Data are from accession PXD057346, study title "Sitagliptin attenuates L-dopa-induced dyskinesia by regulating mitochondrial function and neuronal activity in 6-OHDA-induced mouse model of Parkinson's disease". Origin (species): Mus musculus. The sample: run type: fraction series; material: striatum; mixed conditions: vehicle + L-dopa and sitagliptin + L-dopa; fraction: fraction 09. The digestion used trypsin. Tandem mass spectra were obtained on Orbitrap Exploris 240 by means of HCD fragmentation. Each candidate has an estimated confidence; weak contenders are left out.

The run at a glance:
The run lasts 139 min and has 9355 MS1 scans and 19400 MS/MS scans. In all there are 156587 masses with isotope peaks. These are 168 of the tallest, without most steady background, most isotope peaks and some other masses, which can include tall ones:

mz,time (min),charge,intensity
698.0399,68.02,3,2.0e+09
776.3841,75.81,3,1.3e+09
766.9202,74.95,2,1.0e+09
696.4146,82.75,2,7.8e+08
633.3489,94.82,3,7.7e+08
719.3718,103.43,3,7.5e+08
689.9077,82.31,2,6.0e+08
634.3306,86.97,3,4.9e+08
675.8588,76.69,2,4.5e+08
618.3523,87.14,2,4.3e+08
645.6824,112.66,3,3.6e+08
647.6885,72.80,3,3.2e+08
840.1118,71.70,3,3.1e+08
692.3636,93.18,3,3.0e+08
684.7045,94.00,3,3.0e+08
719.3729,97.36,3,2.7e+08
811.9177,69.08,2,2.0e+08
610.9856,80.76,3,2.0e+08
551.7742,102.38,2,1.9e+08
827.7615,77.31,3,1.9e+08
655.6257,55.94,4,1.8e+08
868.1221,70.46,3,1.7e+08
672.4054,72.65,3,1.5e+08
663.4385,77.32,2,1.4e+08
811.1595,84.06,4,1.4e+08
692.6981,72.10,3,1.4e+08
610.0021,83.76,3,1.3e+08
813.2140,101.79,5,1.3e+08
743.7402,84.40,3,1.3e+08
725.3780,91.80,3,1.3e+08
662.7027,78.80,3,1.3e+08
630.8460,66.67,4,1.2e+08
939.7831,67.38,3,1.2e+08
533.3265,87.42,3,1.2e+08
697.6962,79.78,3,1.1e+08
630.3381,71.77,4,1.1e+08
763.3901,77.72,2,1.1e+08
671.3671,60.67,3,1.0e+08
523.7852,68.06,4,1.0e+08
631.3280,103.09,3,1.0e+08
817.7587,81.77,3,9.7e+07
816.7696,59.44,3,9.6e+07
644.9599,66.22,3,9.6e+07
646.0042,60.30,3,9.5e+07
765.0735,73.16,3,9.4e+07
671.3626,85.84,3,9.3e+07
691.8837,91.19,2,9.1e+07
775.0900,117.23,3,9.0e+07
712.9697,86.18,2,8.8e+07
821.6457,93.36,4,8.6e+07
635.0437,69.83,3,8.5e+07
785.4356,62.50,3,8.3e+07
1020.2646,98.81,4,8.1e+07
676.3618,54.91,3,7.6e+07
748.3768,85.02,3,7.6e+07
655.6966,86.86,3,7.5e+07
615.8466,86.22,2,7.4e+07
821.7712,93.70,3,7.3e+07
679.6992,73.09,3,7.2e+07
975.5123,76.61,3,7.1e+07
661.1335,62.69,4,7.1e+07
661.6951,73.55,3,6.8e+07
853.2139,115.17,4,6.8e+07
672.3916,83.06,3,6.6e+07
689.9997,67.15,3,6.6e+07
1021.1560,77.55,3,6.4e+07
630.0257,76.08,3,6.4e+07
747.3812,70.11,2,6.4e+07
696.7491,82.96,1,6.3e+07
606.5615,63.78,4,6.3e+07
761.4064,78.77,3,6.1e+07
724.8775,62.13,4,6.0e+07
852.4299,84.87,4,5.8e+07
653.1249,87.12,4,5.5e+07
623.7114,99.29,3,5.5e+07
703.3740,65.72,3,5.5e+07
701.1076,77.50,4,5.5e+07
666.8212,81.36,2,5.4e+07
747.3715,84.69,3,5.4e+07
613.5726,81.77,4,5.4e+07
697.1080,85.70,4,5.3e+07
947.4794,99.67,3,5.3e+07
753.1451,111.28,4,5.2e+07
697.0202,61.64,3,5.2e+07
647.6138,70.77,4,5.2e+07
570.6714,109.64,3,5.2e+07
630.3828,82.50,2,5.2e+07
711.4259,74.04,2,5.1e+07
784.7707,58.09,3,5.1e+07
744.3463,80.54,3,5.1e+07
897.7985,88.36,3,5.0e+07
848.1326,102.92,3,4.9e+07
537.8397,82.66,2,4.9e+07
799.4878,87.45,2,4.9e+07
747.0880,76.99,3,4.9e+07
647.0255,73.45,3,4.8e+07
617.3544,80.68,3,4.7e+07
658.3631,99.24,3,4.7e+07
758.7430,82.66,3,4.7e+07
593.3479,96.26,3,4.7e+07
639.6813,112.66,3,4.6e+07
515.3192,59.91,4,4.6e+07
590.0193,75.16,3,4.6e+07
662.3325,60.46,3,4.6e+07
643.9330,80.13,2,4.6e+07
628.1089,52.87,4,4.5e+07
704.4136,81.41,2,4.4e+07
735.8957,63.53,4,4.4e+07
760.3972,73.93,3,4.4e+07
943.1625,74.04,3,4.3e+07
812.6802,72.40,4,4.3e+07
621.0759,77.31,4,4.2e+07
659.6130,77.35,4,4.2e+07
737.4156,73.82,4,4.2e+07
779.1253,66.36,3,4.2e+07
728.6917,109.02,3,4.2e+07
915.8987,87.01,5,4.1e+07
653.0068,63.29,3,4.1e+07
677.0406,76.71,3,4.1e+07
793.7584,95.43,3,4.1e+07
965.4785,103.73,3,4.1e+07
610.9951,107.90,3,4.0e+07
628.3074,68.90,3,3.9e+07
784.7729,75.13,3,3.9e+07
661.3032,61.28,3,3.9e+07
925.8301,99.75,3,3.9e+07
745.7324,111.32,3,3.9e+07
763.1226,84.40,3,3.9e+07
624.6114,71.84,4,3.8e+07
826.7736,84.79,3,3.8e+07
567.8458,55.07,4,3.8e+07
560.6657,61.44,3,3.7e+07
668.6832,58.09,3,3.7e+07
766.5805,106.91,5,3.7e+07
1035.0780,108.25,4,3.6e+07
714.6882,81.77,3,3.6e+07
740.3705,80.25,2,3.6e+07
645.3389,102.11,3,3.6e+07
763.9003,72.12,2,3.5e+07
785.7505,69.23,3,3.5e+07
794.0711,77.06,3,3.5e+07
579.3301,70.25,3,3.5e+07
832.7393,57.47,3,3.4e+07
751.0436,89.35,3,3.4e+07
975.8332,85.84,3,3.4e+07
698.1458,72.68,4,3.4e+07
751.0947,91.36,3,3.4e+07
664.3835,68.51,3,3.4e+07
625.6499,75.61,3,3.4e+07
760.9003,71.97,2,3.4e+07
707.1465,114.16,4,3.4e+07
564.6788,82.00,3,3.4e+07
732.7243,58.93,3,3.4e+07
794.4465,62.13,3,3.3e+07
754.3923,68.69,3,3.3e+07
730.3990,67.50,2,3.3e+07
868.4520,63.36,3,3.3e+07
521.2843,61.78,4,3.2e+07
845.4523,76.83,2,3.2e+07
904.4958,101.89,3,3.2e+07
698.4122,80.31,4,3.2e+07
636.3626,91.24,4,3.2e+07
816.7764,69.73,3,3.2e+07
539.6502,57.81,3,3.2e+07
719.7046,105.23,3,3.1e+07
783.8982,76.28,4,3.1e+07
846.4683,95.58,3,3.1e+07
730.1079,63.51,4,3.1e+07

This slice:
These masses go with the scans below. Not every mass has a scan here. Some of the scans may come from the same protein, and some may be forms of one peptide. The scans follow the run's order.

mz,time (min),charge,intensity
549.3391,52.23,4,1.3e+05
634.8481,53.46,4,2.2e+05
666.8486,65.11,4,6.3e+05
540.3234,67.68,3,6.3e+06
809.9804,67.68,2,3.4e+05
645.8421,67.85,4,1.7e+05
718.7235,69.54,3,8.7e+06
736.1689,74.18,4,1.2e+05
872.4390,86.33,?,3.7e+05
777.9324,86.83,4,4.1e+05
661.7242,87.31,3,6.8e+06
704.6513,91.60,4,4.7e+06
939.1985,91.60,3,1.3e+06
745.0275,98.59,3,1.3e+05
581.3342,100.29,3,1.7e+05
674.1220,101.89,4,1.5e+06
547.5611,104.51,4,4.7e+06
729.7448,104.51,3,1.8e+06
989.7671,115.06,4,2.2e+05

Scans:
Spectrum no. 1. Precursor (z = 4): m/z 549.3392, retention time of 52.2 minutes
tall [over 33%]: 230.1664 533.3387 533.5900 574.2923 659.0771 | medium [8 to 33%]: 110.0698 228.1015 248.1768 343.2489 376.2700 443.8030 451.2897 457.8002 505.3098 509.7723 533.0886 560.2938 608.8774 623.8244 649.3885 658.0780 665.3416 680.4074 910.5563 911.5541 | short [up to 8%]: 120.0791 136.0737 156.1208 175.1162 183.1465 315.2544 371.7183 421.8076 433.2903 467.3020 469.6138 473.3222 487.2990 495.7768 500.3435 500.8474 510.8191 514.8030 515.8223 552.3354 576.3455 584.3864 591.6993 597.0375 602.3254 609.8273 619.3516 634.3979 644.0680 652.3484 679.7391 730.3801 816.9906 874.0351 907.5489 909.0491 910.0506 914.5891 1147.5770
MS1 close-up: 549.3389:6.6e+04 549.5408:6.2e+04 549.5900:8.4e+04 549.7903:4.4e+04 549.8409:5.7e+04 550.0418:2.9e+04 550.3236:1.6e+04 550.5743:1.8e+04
Annotation:
y1	376.2700
y2	505.3098
y3	576.3455
y4^2	467.3020
y5^2	510.8191
b1	343.2489
b4	914.5891
b4^2	457.8002
y2-H2O	487.2990
a1	315.2544
precursor-CH4SO^4	533.3387
cleaved tag	230.1664
precursor-CH4SO^4 isotope	533.5900
Peptide: (tmt)-IVK(tmt)DLM(ox)SK(tmt)AEK(tmt)
Est. probability: 0.90

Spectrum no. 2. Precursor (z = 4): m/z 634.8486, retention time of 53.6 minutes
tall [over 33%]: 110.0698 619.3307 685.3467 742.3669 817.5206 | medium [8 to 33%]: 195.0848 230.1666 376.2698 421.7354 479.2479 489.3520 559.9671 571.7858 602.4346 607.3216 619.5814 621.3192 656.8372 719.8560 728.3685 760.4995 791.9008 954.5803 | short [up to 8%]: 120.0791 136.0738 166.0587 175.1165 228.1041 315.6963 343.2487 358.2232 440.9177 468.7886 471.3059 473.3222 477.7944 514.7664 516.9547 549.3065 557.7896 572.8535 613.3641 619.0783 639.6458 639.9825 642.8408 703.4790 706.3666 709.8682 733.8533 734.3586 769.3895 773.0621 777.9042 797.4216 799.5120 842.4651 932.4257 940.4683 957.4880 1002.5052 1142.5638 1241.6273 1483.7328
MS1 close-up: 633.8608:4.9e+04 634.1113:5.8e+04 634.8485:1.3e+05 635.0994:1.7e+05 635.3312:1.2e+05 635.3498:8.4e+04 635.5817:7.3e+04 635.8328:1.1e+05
Annotation:
y1	376.2698
y2	489.3520
y3	602.4346
y4	703.4790
y5	760.4995
y6	817.5206
y7	954.5803
y7^2	477.7944
b1	343.2487
b3^2	315.6963
b5	842.4651
b5^2	421.7354
b6	957.4880
b6^2	479.2479
b7^2	514.7664
b8	1142.5638
b8^2	571.7858
b9	1241.6273
b9^2	621.3192
b10^2	656.8372
b11^2	685.3467
b12	1483.7328
b12^2	742.3669
b13^2	791.9008
y6-H2O	799.5120
y7-H2O^2	468.7886
b3-NH3	613.3641
b6-NH3	940.4683
b12-NH3^2	733.8533
internal HG	195.0848
imm H	110.0698
cleaved tag	230.1666
b12-NH3^2 isotope	734.3586
Peptide: (tmt)-IMRPDDANVAGNVHGGTILK(tmt)
Est. probability: 0.99

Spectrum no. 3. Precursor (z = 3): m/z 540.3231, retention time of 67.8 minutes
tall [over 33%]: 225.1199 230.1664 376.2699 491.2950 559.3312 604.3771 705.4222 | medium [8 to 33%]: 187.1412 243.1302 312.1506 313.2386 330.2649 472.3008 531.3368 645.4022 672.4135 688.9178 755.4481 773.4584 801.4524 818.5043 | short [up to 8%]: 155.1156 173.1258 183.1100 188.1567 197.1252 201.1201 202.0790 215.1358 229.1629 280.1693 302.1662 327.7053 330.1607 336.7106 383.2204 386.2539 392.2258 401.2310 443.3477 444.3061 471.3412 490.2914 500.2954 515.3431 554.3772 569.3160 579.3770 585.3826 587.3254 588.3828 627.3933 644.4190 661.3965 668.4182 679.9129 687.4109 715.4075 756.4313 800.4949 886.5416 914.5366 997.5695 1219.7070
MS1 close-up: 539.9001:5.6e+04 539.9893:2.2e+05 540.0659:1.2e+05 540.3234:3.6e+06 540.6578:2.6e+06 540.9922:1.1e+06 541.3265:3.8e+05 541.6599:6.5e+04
Annotation:
y1	376.2699
y2	491.2950
y3	604.3771
y4	705.4222
y5	818.5043
y6^2	588.3828
y7^2	645.4022
y8^2	688.9178
b2	243.1302
b3	330.1607
b5	801.4524
b5^2	401.2310
b6	914.5366
y4-H2O	687.4109
y5-H2O	800.4949
y6-H2O^2	579.3770
y8-H2O^2	679.9129
b2-H2O	225.1199
b3-H2O	312.1506
b5-H2O^2	392.2258
b7-H2O	997.5695
a2	215.1358
a3	302.1662
a5	773.4584
a6	886.5416
internal LS-CO	173.1258
internal LS-H2O	183.1100
internal LS	201.1201
internal SN	202.0790
internal K(tmt)L-CO	443.3477
internal NK(tmt)-CO	444.3061
internal K(tmt)L	471.3412
internal NK(tmt)	472.3008
internal SNK(tmt)	559.3312
internal NK(tmt)L	585.3826
internal LSNK(tmt)	672.4135
cleaved tag	230.1664
Peptide: (ac)-SLSNK(tmt)LTLDK(tmt)
Est. probability: 0.99

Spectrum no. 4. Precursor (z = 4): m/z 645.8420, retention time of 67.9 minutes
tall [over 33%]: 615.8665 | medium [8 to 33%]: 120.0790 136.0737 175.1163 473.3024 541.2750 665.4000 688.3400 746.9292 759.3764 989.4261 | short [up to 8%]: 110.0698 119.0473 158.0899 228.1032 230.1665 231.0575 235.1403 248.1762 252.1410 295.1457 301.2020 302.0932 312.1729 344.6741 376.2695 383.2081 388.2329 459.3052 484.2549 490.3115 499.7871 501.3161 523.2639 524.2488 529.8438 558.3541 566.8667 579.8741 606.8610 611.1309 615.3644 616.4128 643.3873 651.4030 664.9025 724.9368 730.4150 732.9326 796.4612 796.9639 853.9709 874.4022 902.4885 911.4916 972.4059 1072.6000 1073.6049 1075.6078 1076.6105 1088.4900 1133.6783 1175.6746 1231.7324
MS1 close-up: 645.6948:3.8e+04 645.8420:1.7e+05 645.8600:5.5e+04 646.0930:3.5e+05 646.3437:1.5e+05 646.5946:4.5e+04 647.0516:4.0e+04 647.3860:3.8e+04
Annotation:
y1	175.1163
y2	312.1729
y3	383.2081
y4	484.2549
y5	541.2750
y6	688.3400
y6^2	344.6741
y7	759.3764
y8	874.4022
y9	989.4261
y10	1088.4900
b1	301.2020
b2	388.2329
b3	501.3161
b5^2	473.3024
b6^2	529.8438
b7^2	558.3541
b8^2	615.8665
b9^2	665.4000
b10^2	746.9292
b11^2	796.4612
b12^2	853.9709
b13^2	911.4916
y1-NH3	158.0899
y2-NH3	295.1457
y5-H2O	523.2639
y5-NH3	524.2488
y9-NH3	972.4059
b8-H2O^2	606.8610
b13-H2O^2	902.4885
internal N(deam)D	231.0575
internal N(deam)DA	302.0932
internal K(tmt)LGD	643.3873
imm H	110.0698
imm F	120.0790
imm Y	136.0737
cleaved tag	230.1665
b11^2 isotope	796.9639
Peptide: (tmt)-ASLSK(tmt)LGDVYVN(deam)DAFGTAHR
Est. probability: 0.99

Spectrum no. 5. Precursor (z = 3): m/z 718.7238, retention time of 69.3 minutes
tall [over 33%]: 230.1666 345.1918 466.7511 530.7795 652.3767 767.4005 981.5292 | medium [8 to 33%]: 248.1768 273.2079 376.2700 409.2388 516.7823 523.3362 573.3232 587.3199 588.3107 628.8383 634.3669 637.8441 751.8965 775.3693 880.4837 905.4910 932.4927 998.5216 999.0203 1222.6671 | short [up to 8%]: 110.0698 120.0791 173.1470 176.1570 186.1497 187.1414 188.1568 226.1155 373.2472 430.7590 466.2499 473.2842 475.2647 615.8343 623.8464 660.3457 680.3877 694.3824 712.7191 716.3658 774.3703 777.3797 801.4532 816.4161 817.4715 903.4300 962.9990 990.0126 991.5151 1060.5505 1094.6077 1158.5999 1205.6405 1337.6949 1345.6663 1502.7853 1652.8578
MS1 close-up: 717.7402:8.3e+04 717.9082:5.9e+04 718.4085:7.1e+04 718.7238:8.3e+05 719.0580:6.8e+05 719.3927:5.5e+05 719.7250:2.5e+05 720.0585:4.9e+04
Annotation:
y1	376.2700
y2	523.3362
y3	652.3767
y4	767.4005
y5	880.4837
y6	981.5292
y7	1094.6077
y8	1222.6671
y9	1337.6949
y11^2	905.4910
b1	345.1918
b3	817.4715
b3^2	409.2388
b4	932.4927
b4^2	466.7511
b5	1060.5505
b5^2	530.7795
b6^2	587.3199
b7^2	637.8441
b8^2	694.3824
b9	1502.7853
b9^2	751.8965
b10^2	816.4161
y3-H2O	634.3669
y8-NH3	1205.6405
y9-H2O^2	660.3457
b7-H2O^2	628.8383
precursor-H2O^3	712.7191
internal K(tmt)D	473.2842
internal K(tmt)DD	588.3107
internal K(tmt)DDQ	716.3658
imm F	120.0791
cleaved tag	230.1666
Peptide: (tmt)-N(deam)K(tmt)DDQITLDEFK(tmt)
Est. probability: 0.99

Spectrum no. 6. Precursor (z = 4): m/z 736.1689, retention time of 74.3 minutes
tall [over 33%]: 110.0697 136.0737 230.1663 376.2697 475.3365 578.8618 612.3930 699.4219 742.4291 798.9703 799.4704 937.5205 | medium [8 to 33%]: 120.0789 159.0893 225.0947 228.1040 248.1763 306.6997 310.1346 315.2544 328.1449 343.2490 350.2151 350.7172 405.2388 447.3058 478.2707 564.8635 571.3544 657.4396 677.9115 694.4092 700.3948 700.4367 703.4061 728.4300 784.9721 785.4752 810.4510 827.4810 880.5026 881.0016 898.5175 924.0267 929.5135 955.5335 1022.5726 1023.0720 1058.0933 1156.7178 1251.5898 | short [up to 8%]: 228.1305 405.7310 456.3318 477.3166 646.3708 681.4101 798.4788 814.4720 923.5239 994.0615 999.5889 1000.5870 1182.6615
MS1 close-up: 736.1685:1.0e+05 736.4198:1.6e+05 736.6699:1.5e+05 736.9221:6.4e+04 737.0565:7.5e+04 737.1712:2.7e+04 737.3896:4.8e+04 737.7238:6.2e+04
Annotation:
y1	376.2697
y2	475.3365
y3	612.3930
y3^2	306.6997
y4	699.4219
y4^2	350.2151
y5	827.4810
y6	898.5175
y7	955.5335
y7^2	478.2707
y9	1182.6615
b1	343.2490
b2	456.3318
b3	571.3544
b4	700.3948
b5	799.4704
b6	1156.7178
b6^2	578.8618
b8^2	677.9115
b9^2	742.4291
b10^2	798.9703
b11^2	880.5026
b12^2	937.5205
b13^2	994.0615
b14^2	1022.5726
b15^2	1058.0933
y4-H2O	681.4101
y5-NH3	810.4510
y5-H2O^2	405.2388
y5-NH3^2	405.7310
a1	315.2544
internal SH	225.0947
internal NL	228.1305
internal PTE-H2O	310.1346
internal PTE	328.1449
imm H	110.0697
imm Y	136.0737
cleaved tag	230.1663
b11^2 isotope	881.0016
b14^2 isotope	1023.0720
Peptide: (tmt)-IIN(deam)EVK(tmt)PTEIYNLGAQSHVK(tmt)
Est. probability: 0.99

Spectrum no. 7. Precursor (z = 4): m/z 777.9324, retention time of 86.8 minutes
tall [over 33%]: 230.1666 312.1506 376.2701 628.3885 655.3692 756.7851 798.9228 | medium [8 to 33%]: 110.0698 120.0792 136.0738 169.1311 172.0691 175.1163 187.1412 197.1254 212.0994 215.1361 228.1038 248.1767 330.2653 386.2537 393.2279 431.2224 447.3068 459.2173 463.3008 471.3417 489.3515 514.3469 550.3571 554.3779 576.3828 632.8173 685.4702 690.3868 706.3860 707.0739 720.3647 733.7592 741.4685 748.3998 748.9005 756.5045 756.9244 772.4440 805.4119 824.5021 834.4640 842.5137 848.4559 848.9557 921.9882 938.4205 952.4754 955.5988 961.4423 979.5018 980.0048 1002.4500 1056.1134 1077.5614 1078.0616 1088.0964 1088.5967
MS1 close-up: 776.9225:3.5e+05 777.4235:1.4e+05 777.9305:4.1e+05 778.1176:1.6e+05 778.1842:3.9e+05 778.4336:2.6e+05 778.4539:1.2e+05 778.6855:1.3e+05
Annotation:
y1	376.2701
y2	447.3068
y4	690.3868
y5	805.4119
y6	952.4754
y7^2	655.3692
y9^2	748.3998
y10^2	798.9228
y11^2	848.4559
y12^2	921.9882
y13^2	979.5018
y15^2	1077.5614
b2	172.0691
b4	628.3885
b5	741.4685
b6	842.5137
b7	955.5988
b6-H2O	824.5021
b14-NH3^2	834.4640
internal PVD	312.1506
internal PVDF	459.2173
internal GVK(tmt)	514.3469
internal K(tmt)ITL	685.4702
imm F	120.0792
cleaved tag	230.1666
y9^2 isotope	748.9005
y11^2 isotope	848.9557
y13^2 isotope	980.0048
Peptide: NGVK(tmt)ITLPVDFVTADK(tmt)FDENAK(tmt)
Est. probability: 0.99

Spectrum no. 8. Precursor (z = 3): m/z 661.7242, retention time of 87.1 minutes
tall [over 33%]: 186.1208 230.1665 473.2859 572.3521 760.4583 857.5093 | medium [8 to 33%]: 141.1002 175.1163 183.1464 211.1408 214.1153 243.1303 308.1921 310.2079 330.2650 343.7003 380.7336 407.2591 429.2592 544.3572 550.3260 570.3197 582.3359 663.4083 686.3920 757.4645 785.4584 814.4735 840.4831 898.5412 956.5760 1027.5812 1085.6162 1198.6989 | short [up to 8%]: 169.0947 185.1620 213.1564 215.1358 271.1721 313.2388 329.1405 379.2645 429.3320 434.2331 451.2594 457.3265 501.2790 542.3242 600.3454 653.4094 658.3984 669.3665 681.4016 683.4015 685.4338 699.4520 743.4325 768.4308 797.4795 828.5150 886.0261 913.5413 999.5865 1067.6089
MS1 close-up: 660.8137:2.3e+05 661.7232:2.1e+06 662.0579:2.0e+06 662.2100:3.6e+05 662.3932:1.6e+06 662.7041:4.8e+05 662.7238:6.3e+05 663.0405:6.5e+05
Annotation:
y1	175.1163
y3	451.2594
y4	550.3260
y5	663.4083
y6	760.4583
y6^2	380.7336
y7	857.5093
y7^2	429.2592
y8	956.5760
y9	1085.6162
y10	1198.6989
b2	214.1153
b3	329.1405
b4	686.3920
b4^2	343.7003
b5	785.4584
b6	898.5412
b7	1027.5812
y2-NH3	271.1721
y3-NH3	434.2331
y6-NH3	743.4325
y7-NH3	840.4831
y9-H2O	1067.6089
b4-NH3	669.3665
b5-NH3	768.4308
a2	186.1208
a4	658.3984
a5	757.4645
a7	999.5865
internal PI-CO	183.1464
internal VL-CO	185.1620
internal PI	211.1408
internal VL	213.1564
internal LE-CO	215.1358
internal LE	243.1303
internal PPI	308.1921
internal PIV	310.2079
internal VPPI	407.2591
internal K(tmt)V-CO	429.3320
internal K(tmt)V	457.3265
internal DK(tmt)	473.2859
internal PPIVY	570.3197
internal VDK(tmt)	572.3521
internal PPIVYL	683.4015
internal DK(tmt)VL	685.4338
internal K(tmt)VLE	699.4520
cleaved tag	230.1665
Peptide: NVDK(tmt)VLEVPPIVYLR
Est. probability: 0.99

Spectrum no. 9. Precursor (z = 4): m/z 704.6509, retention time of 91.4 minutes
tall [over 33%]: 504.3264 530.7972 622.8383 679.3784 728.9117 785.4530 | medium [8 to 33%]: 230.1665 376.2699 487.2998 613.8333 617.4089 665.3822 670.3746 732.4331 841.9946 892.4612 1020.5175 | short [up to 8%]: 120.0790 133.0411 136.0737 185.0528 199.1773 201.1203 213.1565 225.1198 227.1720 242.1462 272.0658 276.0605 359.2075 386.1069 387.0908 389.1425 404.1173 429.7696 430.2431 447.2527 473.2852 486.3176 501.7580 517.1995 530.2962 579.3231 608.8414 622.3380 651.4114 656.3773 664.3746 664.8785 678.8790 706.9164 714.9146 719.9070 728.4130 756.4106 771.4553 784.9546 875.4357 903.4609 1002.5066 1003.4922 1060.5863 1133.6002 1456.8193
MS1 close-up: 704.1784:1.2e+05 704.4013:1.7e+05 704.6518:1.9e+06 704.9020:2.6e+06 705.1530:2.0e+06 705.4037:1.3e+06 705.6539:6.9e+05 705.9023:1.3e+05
Annotation:
y1	376.2699
y2	504.3264
y3	617.4089
y4	732.4331
y5	892.4612
y6	1020.5175
y7	1133.6002
b1	359.2075
b2	430.2431
b4^2	429.7696
b5^2	473.2852
b6	1060.5863
b6^2	530.7972
b7^2	579.3231
b8^2	622.8383
b9^2	679.3784
b10	1456.8193
b10^2	728.9117
b11^2	785.4530
b12^2	841.9946
y2-H2O	486.3176
y2-NH3	487.2998
y5-NH3	875.4357
y6-H2O	1002.5066
y6-NH3	1003.4922
y6-H2O^2	501.7580
b8-H2O^2	613.8333
b9-H2O^2	670.3746
b10-H2O^2	719.9070
internal LL-CO	199.1773
internal SI	201.1203
internal IV	213.1565
internal LL	227.1720
internal LQ	242.1462
internal C(cam)D	276.0605
internal C(cam)DI	389.1425
internal QC(cam)D	404.1173
internal LQC(cam)D	517.1995
imm C(cam)	133.0411
cleaved tag	230.1665
Peptide: (tmt)-EAAK(tmt)SDPSIVLLLQC(cam)DIQK(tmt)
Est. probability: 0.99

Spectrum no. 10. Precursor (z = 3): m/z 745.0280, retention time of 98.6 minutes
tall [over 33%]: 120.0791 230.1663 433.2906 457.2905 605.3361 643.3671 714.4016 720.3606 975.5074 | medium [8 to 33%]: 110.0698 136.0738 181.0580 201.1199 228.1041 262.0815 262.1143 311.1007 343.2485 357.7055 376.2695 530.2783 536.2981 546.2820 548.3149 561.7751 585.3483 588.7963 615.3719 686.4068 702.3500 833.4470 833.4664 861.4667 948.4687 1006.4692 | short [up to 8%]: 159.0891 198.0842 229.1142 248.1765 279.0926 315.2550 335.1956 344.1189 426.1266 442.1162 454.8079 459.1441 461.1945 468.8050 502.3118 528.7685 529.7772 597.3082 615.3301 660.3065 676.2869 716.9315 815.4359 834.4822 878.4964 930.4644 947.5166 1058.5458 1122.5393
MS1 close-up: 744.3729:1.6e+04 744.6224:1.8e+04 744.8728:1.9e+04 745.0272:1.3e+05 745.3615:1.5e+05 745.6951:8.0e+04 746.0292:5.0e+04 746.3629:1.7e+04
Annotation:
y1	376.2695
y2	433.2906
y3	548.3149
y4	605.3361
y5	720.3606
y6	833.4470
y7	948.4687
b1	343.2485
b2	457.2905
b3	643.3671
b4	714.4016
b5	861.4667
b6	975.5074
b7	1122.5393
y5-H2O	702.3500
y6-H2O	815.4359
y7-H2O	930.4644
b7-CH4SO	1058.5458
a1	315.2550
a3	615.3719
a4	686.4068
a6	947.5166
internal DL-CO	201.1199
internal DL	229.1142
internal NM(ox)	262.0815
internal FN	262.1143
internal YD	279.0926
internal M(ox)Y	311.1007
internal M(ox)YD	426.1266
imm F	120.0791
imm Y	136.0738
imm W	159.0891
cleaved tag	230.1663
Peptide: (tmt)-LNWAFNM(ox)YDLDGDGK(tmt)
Est. probability: 0.99

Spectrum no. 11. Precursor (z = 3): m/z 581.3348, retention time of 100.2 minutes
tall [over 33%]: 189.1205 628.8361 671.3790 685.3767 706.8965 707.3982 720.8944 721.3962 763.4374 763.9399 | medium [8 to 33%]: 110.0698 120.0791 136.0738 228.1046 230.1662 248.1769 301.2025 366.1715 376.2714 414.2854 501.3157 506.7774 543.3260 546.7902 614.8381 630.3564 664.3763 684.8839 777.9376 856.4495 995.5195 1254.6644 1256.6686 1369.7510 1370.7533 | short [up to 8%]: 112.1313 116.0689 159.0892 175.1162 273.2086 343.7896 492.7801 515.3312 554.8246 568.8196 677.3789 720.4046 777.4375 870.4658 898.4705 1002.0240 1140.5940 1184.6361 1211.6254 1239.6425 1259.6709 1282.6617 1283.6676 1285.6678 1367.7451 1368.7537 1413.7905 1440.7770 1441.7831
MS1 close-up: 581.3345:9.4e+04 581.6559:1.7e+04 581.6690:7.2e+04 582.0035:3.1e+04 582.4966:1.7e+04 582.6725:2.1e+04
Annotation:
y2	189.1205
y13	1441.7831
y13^2	721.3962
b1	301.2025
b2	414.2854
b3	543.3260
b4	630.3564
b6	856.4495
b7^2	506.7774
b9	1256.6686
b9^2	628.8361
b10	1369.7510
b10^2	685.3767
b11	1440.7770
b11^2	720.8944
b12^2	777.4375
b7-NH3	995.5195
b8-NH3^2	546.7902
b9-NH3	1239.6425
a1	273.2086
a3	515.3312
imm F	120.0791
cleaved tag	230.1662
b12^2 isotope	777.9376
b10 isotope	1370.7533
Peptide: (tmt)-ALESPERPFLAILG
Est. probability: 0.99

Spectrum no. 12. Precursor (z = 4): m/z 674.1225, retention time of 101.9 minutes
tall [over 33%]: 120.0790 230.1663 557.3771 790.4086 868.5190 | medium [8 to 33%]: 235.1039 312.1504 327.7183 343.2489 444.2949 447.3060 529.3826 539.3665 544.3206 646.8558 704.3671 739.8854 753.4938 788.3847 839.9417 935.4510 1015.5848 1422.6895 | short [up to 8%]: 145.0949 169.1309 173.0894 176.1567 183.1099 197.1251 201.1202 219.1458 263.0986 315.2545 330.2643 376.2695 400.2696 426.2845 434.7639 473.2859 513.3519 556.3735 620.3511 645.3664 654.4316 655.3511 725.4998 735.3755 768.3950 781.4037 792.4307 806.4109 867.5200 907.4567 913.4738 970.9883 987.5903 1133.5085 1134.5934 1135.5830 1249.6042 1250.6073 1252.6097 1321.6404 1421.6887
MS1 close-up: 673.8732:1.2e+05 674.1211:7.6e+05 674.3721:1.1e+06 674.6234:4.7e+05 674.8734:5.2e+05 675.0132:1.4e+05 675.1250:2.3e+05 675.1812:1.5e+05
Annotation:
y1	376.2695
y2	447.3060
y3	544.3206
y5	788.3847
y6	935.4510
y7^2	646.8558
y8^2	704.3671
y9^2	739.8854
y10^2	790.4086
y11^2	839.9417
y12^2	913.4738
y13^2	970.9883
b1	343.2489
b2	444.2949
b3	557.3771
b4	654.4316
b5	753.4938
b6	868.5190
b7	1015.5848
y4-H2O	655.3511
y10-H2O^2	781.4037
b2-H2O	426.2845
b3-H2O	539.3665
a1	315.2545
a3	529.3826
a5	725.4998
a7	987.5903
internal TA-CO	145.0949
internal PV-CO	169.1309
internal TA	173.0894
internal VT-H2O	183.1099
internal PV	197.1251
internal VT	201.1202
internal DF-CO	235.1039
internal DF	263.0986
internal PVD	312.1504
internal DK(tmt)	473.2859
internal DK(tmt)F	620.3511
internal TADK(tmt)	645.3664
internal DK(tmt)FD	735.3755
imm F	120.0790
cleaved tag	230.1663
Peptide: (tmt)-ITLPVDFVTADK(tmt)FDEN(-nh3)AK(tmt)
Est. probability: 0.75

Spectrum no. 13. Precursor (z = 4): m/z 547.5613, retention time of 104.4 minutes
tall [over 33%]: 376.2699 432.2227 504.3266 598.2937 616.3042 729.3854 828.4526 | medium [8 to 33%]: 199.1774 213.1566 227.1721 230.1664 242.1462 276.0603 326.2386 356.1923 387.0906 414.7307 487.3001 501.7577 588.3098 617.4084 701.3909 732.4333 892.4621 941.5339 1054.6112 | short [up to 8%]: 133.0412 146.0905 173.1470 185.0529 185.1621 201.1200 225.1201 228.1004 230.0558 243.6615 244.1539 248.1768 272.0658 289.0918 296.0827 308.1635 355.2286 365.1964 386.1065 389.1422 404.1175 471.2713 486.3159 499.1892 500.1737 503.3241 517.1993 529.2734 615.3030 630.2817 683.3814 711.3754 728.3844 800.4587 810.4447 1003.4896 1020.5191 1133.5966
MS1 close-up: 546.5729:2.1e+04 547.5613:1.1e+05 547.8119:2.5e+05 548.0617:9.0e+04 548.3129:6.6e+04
Against scan 9, this peptide measures about 628.36 Da lighter. Shared peaks include that scan's y1, y2, y3, y4, y5, y6 and y7. Moved by the same mass: that scan's b6 to 432.2227 (b2 here), b10 to 828.4526 (b6 here).
Annotation:
y1	376.2699
y2	504.3266
y3	617.4084
y4	732.4333
y5	892.4621
y6	1020.5191
y7	1133.5966
b2	432.2227
b3	529.2734
b4	616.3042
b5	729.3854
b6	828.4526
b7	941.5339
b8	1054.6112
y2-H2O	486.3159
y2-NH3	487.3001
y2-NH3^2	244.1539
y6-NH3	1003.4896
y6-H2O^2	501.7577
b4-H2O	598.2937
b5-H2O	711.3754
b6-H2O	810.4447
a4	588.3098
a5	701.3909
a6	800.4587
internal IV-CO	185.1621
internal LL-CO	199.1774
internal SI	201.1200
internal IV	213.1566
internal LL	227.1721
internal LQ	242.1462
internal C(cam)D	276.0603
internal QC(cam)	289.0918
internal IVL	326.2386
internal LLQ	355.2286
internal C(cam)DI	389.1422
internal QC(cam)D	404.1175
internal LQC(cam)D	517.1993
imm C(cam)	133.0412
cleaved tag	230.1664
Peptide: (tmt)-SDPSIVLLLQC(cam)DIQK(tmt)
Est. probability: 0.99

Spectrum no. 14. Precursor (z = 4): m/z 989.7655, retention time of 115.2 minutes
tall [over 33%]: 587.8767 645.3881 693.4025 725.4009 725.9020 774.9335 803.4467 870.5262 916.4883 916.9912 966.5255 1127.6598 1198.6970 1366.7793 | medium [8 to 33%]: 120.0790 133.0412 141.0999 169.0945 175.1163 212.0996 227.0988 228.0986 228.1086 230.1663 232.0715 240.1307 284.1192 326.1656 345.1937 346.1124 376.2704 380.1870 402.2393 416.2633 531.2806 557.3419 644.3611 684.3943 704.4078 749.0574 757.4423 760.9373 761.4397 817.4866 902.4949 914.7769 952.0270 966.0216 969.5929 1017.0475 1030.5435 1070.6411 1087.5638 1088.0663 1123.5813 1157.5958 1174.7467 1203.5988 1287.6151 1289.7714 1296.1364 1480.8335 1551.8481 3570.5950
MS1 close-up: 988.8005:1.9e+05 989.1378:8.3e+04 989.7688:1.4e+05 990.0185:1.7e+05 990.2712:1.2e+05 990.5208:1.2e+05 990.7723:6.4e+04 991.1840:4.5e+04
Annotation:
y1	175.1163
y3	402.2393
y4	531.2806
y5	644.3611
y6	757.4423
y7	870.5262
y8	969.5929
y9	1070.6411
y10	1127.6598
y11	1198.6970
y13	1366.7793
y14	1480.8335
y15	1551.8481
b1	345.1937
b3	557.3419
b4	704.4078
b5	817.4866
b6	1174.7467
b6^2	587.8767
b7	1289.7714
b7^2	645.3881
b8^2	725.4009
b9^2	774.9335
b10^2	803.4467
b12^2	916.4883
b13^2	966.0216
b14^2	1030.5435
b15^2	1087.5638
a2	416.2633
internal PA-CO	141.0999
internal PA	169.0945
internal NP	212.0996
internal PE	227.0988
internal AC(cam)	232.0715
internal PAA	240.1307
internal GPE	284.1192
internal PEV	326.1656
internal NAC(cam)	346.1124
imm F	120.0790
imm C(cam)	133.0412
cleaved tag	230.1663
b8^2 isotope	725.9020
b12^2 isotope	916.9912
b13^2 isotope	966.5255
b15^2 isotope	1088.0663
Peptide: (tmt)-DVLFLK(tmt)DC(cam)VGPEVENAC(cam)ANPAAGTVILLENLR
Est. probability: 0.99

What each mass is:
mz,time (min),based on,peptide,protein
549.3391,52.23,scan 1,(tmt)-IVK(tmt)DLM(ox)SK(tmt)AEK(tmt),Pgk1
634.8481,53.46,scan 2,(tmt)-IMRPDDANVAGNVHGGTILK(tmt),Acot7
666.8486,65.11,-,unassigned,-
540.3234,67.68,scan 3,(ac)-SLSNK(tmt)LTLDK(tmt),Pgk1
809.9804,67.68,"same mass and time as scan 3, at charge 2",(ac)-SLSNK(tmt)LTLDK(tmt),Pgk1
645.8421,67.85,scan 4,(tmt)-ASLSK(tmt)LGDVYVN(deam)DAFGTAHR,Pgk1 (or a close relative)
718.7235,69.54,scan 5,(tmt)-N(deam)K(tmt)DDQITLDEFK(tmt),Vsnl1
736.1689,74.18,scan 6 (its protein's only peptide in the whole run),(tmt)-IIN(deam)EVK(tmt)PTEIYNLGAQSHVK(tmt),Gmds (rests on one peptide)
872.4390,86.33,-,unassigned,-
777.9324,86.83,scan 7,NGVK(tmt)ITLPVDFVTADK(tmt)FDENAK(tmt),Pgk1
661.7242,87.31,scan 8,NVDK(tmt)VLEVPPIVYLR,Acot7
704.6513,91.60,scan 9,(tmt)-EAAK(tmt)SDPSIVLLLQC(cam)DIQK(tmt),Vsnl1
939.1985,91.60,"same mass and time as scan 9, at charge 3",(tmt)-EAAK(tmt)SDPSIVLLLQC(cam)DIQK(tmt),Vsnl1
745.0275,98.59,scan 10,(tmt)-LNWAFNM(ox)YDLDGDGK(tmt),Vsnl1
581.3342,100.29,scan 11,(tmt)-ALESPERPFLAILG,Pgk1
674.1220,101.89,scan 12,(tmt)-ITLPVDFVTADK(tmt)FDEN(-nh3)AK(tmt) (uncertain),"Pgk1, if the peptide is right"
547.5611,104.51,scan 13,(tmt)-SDPSIVLLLQC(cam)DIQK(tmt),Vsnl1
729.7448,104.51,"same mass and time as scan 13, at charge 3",(tmt)-SDPSIVLLLQC(cam)DIQK(tmt),Vsnl1
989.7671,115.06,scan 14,(tmt)-DVLFLK(tmt)DC(cam)VGPEVENAC(cam)ANPAAGTVILLENLR,Pgk1

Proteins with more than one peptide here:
- Scans 1, 3, 4, 7, 11 and 14: 6 peptides of Phosphoglycerate kinase 1 (Pgk1, P09411). These scans cover residues 2-11, 92-123, 152-171, 200-213 and 265-297 of its 417 residues. 1 of the peptides could also come from a close relative. Scan 12 may belong here too.
- Scans 2 and 8: 2 peptides of Cytosolic acyl coenzyme A thioester hydrolase (Acot7, Q91V12). These scans cover residues 60-79 and 170-184 of its 381 residues.
- Scans 5, 9, 10 and 13: 4 peptides of Visinin-like protein 1 (Vsnl1, P62761). These scans cover residues 101-115 and 161-191 of its 191 residues.